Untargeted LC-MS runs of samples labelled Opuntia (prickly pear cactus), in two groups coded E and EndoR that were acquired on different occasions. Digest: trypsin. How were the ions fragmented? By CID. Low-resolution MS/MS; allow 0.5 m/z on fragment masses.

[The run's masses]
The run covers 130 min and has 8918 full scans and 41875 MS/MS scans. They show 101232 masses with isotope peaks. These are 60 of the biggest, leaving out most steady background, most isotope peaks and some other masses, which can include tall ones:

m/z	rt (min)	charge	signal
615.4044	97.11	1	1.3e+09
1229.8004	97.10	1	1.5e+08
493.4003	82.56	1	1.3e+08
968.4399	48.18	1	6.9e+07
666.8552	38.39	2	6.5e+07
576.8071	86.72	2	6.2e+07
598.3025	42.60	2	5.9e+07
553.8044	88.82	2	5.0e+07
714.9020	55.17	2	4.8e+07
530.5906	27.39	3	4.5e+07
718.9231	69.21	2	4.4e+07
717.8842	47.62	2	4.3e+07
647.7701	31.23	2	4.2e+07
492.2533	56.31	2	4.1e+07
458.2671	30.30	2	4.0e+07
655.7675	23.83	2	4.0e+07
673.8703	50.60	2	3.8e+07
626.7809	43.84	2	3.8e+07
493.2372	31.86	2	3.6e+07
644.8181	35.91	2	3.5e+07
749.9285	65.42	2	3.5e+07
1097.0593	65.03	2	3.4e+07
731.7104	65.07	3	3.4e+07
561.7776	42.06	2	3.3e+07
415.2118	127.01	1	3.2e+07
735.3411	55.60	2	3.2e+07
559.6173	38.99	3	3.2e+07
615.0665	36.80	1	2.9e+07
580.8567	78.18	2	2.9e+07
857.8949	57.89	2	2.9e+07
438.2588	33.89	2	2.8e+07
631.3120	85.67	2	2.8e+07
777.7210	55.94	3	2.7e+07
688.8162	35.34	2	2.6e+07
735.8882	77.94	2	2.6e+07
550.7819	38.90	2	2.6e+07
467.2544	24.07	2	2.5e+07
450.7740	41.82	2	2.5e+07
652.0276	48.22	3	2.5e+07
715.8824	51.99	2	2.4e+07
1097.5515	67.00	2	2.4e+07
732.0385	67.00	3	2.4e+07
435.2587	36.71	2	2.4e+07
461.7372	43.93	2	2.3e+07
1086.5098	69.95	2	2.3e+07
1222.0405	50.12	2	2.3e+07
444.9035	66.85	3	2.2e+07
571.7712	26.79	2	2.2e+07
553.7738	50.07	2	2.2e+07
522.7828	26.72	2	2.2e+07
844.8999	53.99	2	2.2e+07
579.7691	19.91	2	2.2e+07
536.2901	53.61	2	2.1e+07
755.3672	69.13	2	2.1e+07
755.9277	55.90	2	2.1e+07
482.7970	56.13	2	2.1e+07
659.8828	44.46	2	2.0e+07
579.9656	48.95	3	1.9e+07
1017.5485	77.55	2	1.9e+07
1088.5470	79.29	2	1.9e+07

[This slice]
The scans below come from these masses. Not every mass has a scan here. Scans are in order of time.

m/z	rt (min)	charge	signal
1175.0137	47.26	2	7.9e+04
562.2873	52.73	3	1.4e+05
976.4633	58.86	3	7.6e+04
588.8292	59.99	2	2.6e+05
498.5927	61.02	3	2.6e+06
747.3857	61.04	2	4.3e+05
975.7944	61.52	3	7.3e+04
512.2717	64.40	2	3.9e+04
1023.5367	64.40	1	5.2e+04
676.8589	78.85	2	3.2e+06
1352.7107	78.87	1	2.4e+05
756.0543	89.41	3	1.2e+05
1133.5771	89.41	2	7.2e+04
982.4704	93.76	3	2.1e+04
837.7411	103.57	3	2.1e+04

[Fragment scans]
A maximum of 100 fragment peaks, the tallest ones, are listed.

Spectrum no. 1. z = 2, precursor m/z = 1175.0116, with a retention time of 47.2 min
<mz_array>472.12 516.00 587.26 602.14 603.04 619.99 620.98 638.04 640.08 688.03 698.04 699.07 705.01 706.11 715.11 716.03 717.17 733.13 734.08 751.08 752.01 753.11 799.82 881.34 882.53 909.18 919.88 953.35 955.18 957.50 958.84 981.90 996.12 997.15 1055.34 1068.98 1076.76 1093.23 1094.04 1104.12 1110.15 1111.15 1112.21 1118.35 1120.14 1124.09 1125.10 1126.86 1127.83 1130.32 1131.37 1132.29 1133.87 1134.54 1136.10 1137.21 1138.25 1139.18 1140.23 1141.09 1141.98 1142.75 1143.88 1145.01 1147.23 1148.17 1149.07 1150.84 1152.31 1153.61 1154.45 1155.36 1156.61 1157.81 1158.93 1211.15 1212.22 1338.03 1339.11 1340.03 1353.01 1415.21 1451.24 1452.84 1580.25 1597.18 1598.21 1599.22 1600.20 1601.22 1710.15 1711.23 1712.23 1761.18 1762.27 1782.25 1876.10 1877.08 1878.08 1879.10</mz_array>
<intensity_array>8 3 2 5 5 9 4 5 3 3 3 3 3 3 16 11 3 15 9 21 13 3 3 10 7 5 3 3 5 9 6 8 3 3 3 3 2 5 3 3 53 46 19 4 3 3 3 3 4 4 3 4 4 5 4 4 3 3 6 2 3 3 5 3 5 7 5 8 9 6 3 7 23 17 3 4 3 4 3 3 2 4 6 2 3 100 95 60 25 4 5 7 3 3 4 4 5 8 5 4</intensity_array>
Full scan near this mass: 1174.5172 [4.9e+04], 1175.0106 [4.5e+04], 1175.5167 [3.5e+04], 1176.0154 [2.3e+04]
Match: SSTYQAIPC[Carbamidomethyl]ESQSC[Carbamidomethyl]NYPDLK as its M+1 isotope
Confidence: 95%
Not ruled out: none close
Explained peaks: [(472.12, "y_4+"), (619.99, "b_6-H2O+"), (638.04, "b_6+"), (733.13, "b_7-H2O+"), (751.08, "b_7+"), (752.01, "b_7+ 13C"), (909.18, "y_7+"), (996.12, "y_8+"), (1137.21, "b_10+"), (1138.25, "b_10+ 13C"), (1597.18, "y_13+"), (1598.21, "y_13+ 13C")]

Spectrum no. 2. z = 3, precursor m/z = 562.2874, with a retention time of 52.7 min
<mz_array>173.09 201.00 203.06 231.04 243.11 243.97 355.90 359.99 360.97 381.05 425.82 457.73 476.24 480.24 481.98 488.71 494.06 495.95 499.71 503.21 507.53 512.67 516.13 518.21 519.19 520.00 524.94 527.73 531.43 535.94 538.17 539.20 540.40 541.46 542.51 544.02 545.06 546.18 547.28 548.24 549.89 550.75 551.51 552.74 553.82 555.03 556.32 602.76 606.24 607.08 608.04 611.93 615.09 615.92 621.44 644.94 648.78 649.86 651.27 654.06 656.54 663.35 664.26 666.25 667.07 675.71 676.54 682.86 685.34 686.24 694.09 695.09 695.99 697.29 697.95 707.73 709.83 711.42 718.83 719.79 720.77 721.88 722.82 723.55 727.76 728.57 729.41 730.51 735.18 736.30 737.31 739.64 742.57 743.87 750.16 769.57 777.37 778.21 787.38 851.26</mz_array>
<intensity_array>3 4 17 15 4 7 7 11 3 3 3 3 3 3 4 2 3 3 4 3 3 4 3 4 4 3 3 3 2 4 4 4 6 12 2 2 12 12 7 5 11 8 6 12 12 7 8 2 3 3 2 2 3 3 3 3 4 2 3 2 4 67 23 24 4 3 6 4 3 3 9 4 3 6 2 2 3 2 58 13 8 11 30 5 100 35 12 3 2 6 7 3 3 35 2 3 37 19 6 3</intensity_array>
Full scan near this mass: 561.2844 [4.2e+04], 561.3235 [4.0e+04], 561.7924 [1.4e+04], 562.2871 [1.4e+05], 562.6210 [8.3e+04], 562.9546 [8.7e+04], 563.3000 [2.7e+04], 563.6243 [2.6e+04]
Match: MVEPQHLDQLLHPQ
Confidence: 99%
Not ruled out: none close
Explained peaks: [(203.06, "a_2+"), (231.04, "b_2+"), (243.97, "y_2+"), (359.99, "b_3+"), (360.97, "b_3+ 13C"), (381.05, "y_3+"), (556.32, "prec-H2O+++"), (663.35, "y_11++"), (718.83, "y_12-H2O++"), (727.76, "y_12++"), (777.37, "y_13++")]

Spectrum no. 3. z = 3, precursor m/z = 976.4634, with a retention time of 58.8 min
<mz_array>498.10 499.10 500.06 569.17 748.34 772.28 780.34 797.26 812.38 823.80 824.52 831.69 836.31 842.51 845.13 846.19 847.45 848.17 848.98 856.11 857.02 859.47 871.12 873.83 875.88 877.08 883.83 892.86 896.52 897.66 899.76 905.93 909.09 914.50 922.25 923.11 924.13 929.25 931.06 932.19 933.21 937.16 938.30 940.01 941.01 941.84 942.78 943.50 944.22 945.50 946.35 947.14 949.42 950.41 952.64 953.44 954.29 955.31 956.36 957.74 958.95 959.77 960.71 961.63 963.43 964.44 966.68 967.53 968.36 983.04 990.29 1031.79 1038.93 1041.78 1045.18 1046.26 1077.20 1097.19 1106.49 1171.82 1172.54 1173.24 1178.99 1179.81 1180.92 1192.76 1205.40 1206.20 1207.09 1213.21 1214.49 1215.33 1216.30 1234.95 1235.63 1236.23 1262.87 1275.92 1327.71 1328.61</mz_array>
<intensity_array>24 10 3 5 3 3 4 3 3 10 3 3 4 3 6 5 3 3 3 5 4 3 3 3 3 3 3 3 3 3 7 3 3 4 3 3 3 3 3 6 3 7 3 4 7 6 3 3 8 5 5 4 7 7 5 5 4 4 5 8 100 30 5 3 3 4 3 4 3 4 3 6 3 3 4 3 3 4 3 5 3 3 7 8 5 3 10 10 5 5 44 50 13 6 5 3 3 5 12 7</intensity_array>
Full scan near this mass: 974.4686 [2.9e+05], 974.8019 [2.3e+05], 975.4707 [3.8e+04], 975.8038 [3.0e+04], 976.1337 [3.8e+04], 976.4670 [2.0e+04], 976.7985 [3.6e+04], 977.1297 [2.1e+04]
Match: VAAASAAQC[Carbamidomethyl]LHAPMVDTWTVM[Oxidation]EAPEPR as its M+2 isotope
Confidence: 40%
Not ruled out: none close
Explained peaks: [(498.10, "y_4+"), (499.10, "y_4+ 13C"), (569.17, "y_5+"), (845.13, "y_7+"), (944.22, "y_8+"), (1205.40, "b_23-H2O++"), (1206.20, "b_23-NH3++"), (1214.49, "b_23++"), (1327.71, "b_25++")]

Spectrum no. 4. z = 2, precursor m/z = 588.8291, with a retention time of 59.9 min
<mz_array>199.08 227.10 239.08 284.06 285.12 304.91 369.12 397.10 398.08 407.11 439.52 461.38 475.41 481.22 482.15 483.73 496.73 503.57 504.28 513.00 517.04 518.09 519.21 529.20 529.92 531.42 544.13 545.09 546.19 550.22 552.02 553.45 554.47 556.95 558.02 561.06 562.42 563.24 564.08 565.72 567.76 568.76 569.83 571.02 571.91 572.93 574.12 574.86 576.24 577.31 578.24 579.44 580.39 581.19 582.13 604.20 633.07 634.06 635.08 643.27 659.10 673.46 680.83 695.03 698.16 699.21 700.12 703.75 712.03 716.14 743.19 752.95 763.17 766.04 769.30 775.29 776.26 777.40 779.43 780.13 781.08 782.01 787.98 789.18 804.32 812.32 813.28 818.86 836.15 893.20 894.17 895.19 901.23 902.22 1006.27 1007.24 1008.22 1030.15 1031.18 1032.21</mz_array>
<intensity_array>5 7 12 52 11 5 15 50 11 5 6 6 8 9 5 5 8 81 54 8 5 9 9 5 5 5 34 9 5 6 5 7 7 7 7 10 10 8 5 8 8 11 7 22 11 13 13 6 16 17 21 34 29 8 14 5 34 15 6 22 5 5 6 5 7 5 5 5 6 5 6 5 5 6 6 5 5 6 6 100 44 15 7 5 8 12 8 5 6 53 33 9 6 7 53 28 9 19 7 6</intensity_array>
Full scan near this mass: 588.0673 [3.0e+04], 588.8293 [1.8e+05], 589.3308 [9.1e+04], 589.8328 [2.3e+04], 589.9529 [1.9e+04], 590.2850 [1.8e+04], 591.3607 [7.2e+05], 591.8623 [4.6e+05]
Match: AVILFDEIEK
Confidence: 99%
Not ruled out: none close
Explained peaks: [(284.06, "b_3+"), (369.12, "a_4+"), (397.10, "b_4+"), (398.08, "b_4+ 13C"), (503.57, "y_8++"), (518.09, "y_4+"), (544.13, "b_5+"), (545.09, "b_5+ 13C"), (579.44, "prec-H2O++"), (633.07, "y_5+"), (634.06, "y_5+ 13C"), (659.10, "b_6+"), (763.17, "y_6-NH3+"), (780.13, "y_6+"), (781.08, "y_6+ 13C"), (893.20, "y_7+"), (894.17, "y_7+ 13C"), (901.23, "b_8+"), (1006.27, "y_8+"), (1007.24, "y_8+ 13C")]

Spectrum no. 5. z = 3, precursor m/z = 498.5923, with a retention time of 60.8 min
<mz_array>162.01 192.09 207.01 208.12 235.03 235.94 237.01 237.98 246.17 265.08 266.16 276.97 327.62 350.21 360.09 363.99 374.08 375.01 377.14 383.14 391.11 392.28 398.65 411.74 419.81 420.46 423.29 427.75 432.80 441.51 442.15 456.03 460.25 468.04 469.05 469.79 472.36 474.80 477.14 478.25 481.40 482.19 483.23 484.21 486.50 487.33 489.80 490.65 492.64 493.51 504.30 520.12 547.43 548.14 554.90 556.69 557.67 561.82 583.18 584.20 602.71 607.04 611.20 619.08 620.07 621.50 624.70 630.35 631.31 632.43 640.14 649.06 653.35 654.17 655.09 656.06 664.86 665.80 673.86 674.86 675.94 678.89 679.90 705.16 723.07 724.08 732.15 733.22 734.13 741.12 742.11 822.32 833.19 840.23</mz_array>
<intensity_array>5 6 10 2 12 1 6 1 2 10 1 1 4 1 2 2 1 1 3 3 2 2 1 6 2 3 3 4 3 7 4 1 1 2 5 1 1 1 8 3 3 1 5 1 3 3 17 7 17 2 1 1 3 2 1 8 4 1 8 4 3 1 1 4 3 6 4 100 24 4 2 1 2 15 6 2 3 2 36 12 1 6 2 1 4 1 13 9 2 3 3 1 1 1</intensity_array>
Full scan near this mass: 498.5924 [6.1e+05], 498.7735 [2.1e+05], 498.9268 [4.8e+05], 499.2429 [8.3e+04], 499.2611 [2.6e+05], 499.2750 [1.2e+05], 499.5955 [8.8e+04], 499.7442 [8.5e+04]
Match: FSFEETVASLHVK
Confidence: 99%
Not ruled out: none close
Explained peaks: [(207.01, "a_2+"), (235.03, "b_2+"), (327.62, "y_6++"), (377.14, "y_7++"), (383.14, "y_3+"), (427.75, "y_8++"), (556.69, "y_10++ or b_10++"), (583.18, "y_5+"), (584.20, "y_5+ 13C"), (624.70, "b_11++"), (630.35, "y_11++"), (654.17, "y_6+"), (655.09, "y_6+ 13C"), (673.86, "y_12++"), (741.12, "b_6+")]

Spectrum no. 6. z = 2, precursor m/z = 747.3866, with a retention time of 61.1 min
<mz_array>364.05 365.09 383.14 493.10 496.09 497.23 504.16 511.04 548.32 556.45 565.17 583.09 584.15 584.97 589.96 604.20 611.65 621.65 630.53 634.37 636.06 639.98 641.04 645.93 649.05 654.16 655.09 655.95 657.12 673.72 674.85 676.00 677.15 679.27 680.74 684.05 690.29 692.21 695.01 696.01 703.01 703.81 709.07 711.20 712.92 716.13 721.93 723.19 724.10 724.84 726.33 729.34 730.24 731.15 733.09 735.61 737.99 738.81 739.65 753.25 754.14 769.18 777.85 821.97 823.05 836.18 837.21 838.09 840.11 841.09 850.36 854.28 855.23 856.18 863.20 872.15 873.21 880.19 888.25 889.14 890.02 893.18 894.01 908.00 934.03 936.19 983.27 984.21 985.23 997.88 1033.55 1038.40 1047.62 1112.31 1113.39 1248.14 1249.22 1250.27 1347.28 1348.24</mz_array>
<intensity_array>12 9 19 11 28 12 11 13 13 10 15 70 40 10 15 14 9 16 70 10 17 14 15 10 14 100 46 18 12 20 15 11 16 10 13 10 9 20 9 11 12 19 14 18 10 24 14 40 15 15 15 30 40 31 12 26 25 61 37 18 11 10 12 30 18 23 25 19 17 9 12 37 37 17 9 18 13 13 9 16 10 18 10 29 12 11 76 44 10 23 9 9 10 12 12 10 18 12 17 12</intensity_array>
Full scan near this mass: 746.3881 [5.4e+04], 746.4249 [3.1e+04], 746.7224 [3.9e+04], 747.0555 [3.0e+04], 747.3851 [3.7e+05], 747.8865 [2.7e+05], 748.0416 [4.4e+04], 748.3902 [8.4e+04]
Same neutral mass as scan 5, at another charge and at about the same time. Shared peaks include that scan's y_3+, y_5+, y_6+ and y_11++.
Match: FSFEETVASLHVK
Confidence: 99%
Not ruled out: none close
Explained peaks: [(364.05, "b_3-H2O+"), (383.14, "y_3+"), (493.10, "b_4-H2O+"), (496.09, "y_4+"), (497.23, "y_4+ 13C"), (511.04, "b_4+"), (565.17, "y_5-H2O+"), (583.09, "y_5+"), (630.53, "y_11++"), (639.98, "b_5+"), (654.16, "y_6+"), (655.09, "y_6+ 13C"), (723.19, "b_6-H2O+"), (724.10, "b_6-H2O+ 13C"), (753.25, "y_7+"), (754.14, "y_7+ 13C"), (840.11, "b_7+"), (841.09, "b_7+ 13C"), (854.28, "y_8+"), (893.18, "b_8-H2O+"), (894.01, "b_8-H2O+ 13C"), (983.27, "y_9+"), (984.21, "y_9+ 13C"), (1112.31, "y_10+")]

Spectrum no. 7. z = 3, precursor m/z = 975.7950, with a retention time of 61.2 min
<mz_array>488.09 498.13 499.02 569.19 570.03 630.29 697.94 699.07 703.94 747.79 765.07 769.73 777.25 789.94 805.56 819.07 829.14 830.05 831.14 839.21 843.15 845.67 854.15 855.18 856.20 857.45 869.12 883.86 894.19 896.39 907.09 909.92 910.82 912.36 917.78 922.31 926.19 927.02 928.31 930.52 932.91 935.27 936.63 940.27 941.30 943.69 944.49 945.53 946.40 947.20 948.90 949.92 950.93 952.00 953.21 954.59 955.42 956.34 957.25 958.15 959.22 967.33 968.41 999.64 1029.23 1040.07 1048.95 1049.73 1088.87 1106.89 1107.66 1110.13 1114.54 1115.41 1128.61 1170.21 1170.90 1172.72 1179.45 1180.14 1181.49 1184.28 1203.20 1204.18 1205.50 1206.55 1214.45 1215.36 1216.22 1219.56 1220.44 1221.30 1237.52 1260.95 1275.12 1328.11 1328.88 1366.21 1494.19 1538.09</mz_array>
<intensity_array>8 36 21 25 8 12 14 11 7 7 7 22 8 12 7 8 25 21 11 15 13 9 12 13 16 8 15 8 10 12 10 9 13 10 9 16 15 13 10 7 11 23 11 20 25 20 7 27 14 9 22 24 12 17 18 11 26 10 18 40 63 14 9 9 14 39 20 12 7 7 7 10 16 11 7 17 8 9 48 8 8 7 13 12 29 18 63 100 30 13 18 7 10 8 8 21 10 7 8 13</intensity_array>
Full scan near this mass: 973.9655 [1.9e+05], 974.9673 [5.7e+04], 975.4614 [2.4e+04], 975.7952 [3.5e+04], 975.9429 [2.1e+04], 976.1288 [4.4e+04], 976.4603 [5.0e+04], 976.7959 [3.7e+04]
Match: VAAASAAQC[Carbamidomethyl]LHAPM[Oxidation]VDTWTVMEAPEPR
Confidence: 99%
Not ruled out: none close
Explained peaks: [(498.13, "y_4+"), (569.19, "y_5+"), (570.03, "y_5+ 13C"), (747.79, "b_15++"), (805.56, "b_16++"), (819.07, "y_21+++"), (829.14, "y_7+"), (839.21, "y_14++"), (928.31, "y_8+"), (948.90, "b_18++"), (999.64, "b_19++"), (1029.23, "y_9+"), (1048.95, "b_20++ or y_18++"), (1114.54, "b_21++"), (1128.61, "y_19++"), (1179.45, "b_22++"), (1214.45, "b_23++"), (1215.36, "y_10+"), (1216.22, "y_10+ 13C")]

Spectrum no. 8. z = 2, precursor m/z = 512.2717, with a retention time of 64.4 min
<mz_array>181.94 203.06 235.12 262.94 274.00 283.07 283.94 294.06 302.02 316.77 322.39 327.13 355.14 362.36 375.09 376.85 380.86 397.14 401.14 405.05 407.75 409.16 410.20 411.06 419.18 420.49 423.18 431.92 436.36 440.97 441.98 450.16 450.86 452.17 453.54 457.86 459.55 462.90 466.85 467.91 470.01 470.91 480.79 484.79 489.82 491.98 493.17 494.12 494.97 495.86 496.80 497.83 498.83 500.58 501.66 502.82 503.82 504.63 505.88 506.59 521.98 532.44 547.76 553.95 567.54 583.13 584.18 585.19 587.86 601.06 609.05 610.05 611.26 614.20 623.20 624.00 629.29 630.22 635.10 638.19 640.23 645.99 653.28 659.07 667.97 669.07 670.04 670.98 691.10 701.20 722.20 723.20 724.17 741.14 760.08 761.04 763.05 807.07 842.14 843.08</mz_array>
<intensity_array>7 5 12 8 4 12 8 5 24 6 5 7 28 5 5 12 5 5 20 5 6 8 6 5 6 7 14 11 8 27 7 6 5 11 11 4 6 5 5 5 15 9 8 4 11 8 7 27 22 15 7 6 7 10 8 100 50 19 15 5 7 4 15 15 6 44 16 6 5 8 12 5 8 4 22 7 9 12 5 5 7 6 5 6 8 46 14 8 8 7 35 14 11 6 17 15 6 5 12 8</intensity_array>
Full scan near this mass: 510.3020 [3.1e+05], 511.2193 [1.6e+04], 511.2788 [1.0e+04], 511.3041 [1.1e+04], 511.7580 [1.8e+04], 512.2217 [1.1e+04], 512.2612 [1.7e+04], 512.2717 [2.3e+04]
Match: AIGIDLGTTY
Confidence: 98%
Not ruled out: none close
Explained peaks: [(181.94, "y_1+"), (283.07, "y_2+"), (327.13, "a_4+"), (355.14, "b_4+"), (440.97, "y_4+"), (441.98, "y_4+ 13C"), (470.01, "b_5+"), (502.82, "prec-H2O++"), (553.95, "y_5+"), (583.13, "b_6+"), (584.18, "b_6+ 13C"), (640.23, "b_7+"), (669.07, "y_6+"), (670.04, "y_6+ 13C"), (741.14, "b_8+")]

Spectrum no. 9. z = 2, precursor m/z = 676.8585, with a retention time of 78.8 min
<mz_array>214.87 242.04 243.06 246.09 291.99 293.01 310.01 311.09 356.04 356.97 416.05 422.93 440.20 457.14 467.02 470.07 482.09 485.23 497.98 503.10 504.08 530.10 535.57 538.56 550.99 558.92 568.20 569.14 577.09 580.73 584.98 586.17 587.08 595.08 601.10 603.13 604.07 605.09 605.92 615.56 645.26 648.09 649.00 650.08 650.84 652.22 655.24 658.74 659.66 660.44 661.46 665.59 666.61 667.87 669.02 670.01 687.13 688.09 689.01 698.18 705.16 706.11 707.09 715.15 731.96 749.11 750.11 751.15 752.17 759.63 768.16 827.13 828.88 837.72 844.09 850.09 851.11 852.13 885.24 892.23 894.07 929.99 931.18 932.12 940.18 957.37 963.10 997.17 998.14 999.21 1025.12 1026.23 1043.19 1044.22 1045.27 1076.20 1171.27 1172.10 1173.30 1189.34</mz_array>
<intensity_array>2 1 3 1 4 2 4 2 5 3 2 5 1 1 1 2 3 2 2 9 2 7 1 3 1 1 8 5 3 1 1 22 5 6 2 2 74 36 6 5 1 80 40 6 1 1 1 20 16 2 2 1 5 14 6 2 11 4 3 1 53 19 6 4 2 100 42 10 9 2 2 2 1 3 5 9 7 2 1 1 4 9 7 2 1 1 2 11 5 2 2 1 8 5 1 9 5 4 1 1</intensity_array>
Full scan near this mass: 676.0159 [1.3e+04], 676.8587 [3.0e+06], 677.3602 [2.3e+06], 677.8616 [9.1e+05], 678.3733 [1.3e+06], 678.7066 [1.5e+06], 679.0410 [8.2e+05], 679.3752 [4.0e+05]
Match: ELLFTTPGALQY
Confidence: 99%
Not ruled out: none close
Explained peaks: [(310.01, "y_2+"), (356.04, "b_3+"), (422.93, "y_3+"), (503.10, "b_4+"), (504.08, "b_4+ 13C"), (586.17, "b_5-H2O+"), (604.07, "b_5+"), (605.09, "b_5+ 13C"), (648.09, "y_6+"), (649.00, "y_6+ 13C"), (667.87, "prec-H2O++"), (687.13, "b_6-H2O+"), (688.09, "b_6-H2O+ 13C"), (705.16, "b_6+"), (706.11, "b_6+ 13C"), (749.11, "y_7+"), (750.11, "y_7+ 13C"), (850.09, "y_8+"), (997.17, "y_9+"), (998.14, "y_9+ 13C"), (1043.19, "b_10+"), (1044.22, "b_10+ 13C"), (1171.27, "b_11+"), (1172.10, "b_11+ 13C")]

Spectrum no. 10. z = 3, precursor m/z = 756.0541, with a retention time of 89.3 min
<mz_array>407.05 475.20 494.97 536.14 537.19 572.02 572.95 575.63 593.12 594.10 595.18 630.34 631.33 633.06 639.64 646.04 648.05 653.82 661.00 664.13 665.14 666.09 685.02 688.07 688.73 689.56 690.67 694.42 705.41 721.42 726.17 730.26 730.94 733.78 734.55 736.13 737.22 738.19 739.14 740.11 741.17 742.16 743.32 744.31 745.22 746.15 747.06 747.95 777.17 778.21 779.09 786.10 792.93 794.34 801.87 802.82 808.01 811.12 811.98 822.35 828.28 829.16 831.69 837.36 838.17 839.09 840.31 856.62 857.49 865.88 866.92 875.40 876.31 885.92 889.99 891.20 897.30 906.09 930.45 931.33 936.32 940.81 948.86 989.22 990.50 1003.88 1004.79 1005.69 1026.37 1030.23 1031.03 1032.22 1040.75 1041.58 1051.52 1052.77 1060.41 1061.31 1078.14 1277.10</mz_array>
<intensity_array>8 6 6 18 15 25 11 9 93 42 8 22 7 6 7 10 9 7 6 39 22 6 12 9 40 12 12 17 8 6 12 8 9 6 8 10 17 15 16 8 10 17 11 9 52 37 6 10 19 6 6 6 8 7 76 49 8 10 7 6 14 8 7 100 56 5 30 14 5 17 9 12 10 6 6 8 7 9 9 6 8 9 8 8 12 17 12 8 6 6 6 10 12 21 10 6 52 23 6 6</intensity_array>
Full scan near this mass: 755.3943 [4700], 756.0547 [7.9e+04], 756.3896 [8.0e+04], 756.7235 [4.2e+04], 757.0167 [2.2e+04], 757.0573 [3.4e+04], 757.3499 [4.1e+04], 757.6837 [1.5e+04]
Match: SQDSEVGDGTTTVVLLAGEFLK
Confidence: 90%
Not ruled out: none close
Explained peaks: [(407.05, "y_3+"), (536.14, "y_4+"), (593.12, "y_5+"), (594.10, "y_5+ 13C"), (630.34, "b_13-H2O++"), (646.04, "b_6+ or y_12++"), (664.13, "y_6+"), (665.14, "y_6+ 13C"), (685.02, "b_7-H2O+"), (688.73, "b_14++"), (745.22, "b_15++"), (777.17, "y_7+"), (778.21, "y_7+ 13C"), (801.87, "b_16++"), (811.12, "y_16++"), (837.36, "b_17++"), (865.88, "b_18++"), (930.45, "b_19++"), (1003.88, "b_20++"), (1051.52, "b_21-H2O++"), (1060.41, "b_21++")]

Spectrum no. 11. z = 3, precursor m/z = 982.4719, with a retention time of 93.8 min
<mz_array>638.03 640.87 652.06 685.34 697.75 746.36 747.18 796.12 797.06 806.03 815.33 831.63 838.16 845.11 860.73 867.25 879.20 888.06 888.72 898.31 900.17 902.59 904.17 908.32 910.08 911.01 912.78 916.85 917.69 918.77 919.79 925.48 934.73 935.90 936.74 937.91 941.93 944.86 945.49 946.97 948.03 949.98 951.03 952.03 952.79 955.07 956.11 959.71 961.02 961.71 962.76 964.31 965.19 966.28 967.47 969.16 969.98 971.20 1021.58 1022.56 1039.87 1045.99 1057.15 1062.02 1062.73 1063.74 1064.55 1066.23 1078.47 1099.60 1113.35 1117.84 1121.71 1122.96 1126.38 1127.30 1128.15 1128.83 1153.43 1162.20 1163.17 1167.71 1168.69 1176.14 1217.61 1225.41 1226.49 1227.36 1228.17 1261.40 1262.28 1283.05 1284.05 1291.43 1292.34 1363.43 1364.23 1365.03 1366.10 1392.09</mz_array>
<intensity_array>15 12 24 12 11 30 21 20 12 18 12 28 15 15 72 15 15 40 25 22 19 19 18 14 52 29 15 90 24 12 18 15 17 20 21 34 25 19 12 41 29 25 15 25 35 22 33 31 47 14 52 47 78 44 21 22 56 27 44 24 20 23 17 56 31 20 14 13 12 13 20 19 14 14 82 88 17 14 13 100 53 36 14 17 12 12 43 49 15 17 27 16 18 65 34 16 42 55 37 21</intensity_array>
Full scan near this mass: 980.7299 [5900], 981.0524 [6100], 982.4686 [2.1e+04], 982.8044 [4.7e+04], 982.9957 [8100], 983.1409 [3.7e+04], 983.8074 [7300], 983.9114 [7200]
Match: GC[Carbamidomethyl]FEEAENAYLNLLEDNPLDQIIHK
Confidence: 90%
Not ruled out: none close
Explained peaks: [(831.63, "y_14++"), (888.06, "y_15++"), (969.98, "y_16++"), (1062.02, "y_18++"), (1126.38, "y_19++"), (1162.20, "y_20++"), (1226.49, "y_21++"), (1291.43, "y_22++"), (1365.03, "y_23++")]

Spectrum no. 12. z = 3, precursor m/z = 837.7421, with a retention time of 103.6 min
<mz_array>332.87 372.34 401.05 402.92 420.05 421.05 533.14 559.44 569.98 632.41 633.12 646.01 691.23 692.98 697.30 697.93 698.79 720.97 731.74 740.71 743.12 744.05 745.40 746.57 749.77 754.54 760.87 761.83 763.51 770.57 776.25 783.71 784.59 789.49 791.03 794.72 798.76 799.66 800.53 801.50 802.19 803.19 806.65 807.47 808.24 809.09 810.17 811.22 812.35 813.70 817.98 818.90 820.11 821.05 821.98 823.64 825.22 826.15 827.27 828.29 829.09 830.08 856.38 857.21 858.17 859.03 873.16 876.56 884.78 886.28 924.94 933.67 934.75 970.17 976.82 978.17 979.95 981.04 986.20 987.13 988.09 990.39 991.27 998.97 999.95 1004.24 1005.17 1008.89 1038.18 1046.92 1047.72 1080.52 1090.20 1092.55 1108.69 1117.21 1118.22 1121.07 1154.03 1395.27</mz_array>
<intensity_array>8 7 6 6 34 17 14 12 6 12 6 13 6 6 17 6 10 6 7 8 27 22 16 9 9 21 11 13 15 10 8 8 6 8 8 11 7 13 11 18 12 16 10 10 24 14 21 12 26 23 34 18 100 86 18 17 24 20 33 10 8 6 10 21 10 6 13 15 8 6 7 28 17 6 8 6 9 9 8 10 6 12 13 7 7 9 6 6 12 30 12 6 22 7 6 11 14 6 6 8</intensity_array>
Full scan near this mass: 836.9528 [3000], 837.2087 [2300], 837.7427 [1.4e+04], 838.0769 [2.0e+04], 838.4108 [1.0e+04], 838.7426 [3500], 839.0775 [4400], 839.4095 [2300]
Match: SVSQLMNLMDQFMENPLLSASR
Confidence: 99%
Not ruled out: none close
Explained peaks: [(332.87, "y_3+"), (402.92, "y_4-NH3+"), (420.05, "y_4+"), (533.14, "y_5+"), (646.01, "b_6+ or y_6+"), (743.12, "y_7+ or b_7-NH3+"), (763.51, "b_13++"), (820.11, "y_14++"), (857.21, "y_8+"), (858.17, "y_8+ 13C"), (873.16, "b_8+"), (876.56, "y_15++"), (884.78, "b_15++"), (933.67, "y_16++ or b_16++"), (998.97, "y_17++"), (1004.24, "b_9+"), (1005.17, "b_9+ 13C"), (1090.20, "b_19++"), (1117.21, "y_10+")]

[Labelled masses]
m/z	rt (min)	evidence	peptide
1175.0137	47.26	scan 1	SSTYQAIPC[Carbamidomethyl]ESQSC[Carbamidomethyl]NYPDLK as its M+1 isotope
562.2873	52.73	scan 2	MVEPQHLDQLLHPQ
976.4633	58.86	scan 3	VAAASAAQC[Carbamidomethyl]LHAPMVDTWTVM[Oxidation]EAPEPR as its M+2 isotope (only a guess)
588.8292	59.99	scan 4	AVILFDEIEK
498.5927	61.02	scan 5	FSFEETVASLHVK
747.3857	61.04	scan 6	FSFEETVASLHVK
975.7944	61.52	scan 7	VAAASAAQC[Carbamidomethyl]LHAPM[Oxidation]VDTWTVMEAPEPR
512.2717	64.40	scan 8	AIGIDLGTTY
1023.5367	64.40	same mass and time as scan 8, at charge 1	AIGIDLGTTY
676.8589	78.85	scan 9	ELLFTTPGALQY
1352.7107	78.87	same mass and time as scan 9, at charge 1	ELLFTTPGALQY
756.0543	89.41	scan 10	SQDSEVGDGTTTVVLLAGEFLK
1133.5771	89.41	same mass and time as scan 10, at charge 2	SQDSEVGDGTTTVVLLAGEFLK
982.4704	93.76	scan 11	GC[Carbamidomethyl]FEEAENAYLNLLEDNPLDQIIHK
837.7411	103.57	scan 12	SVSQLMNLMDQFMENPLLSASR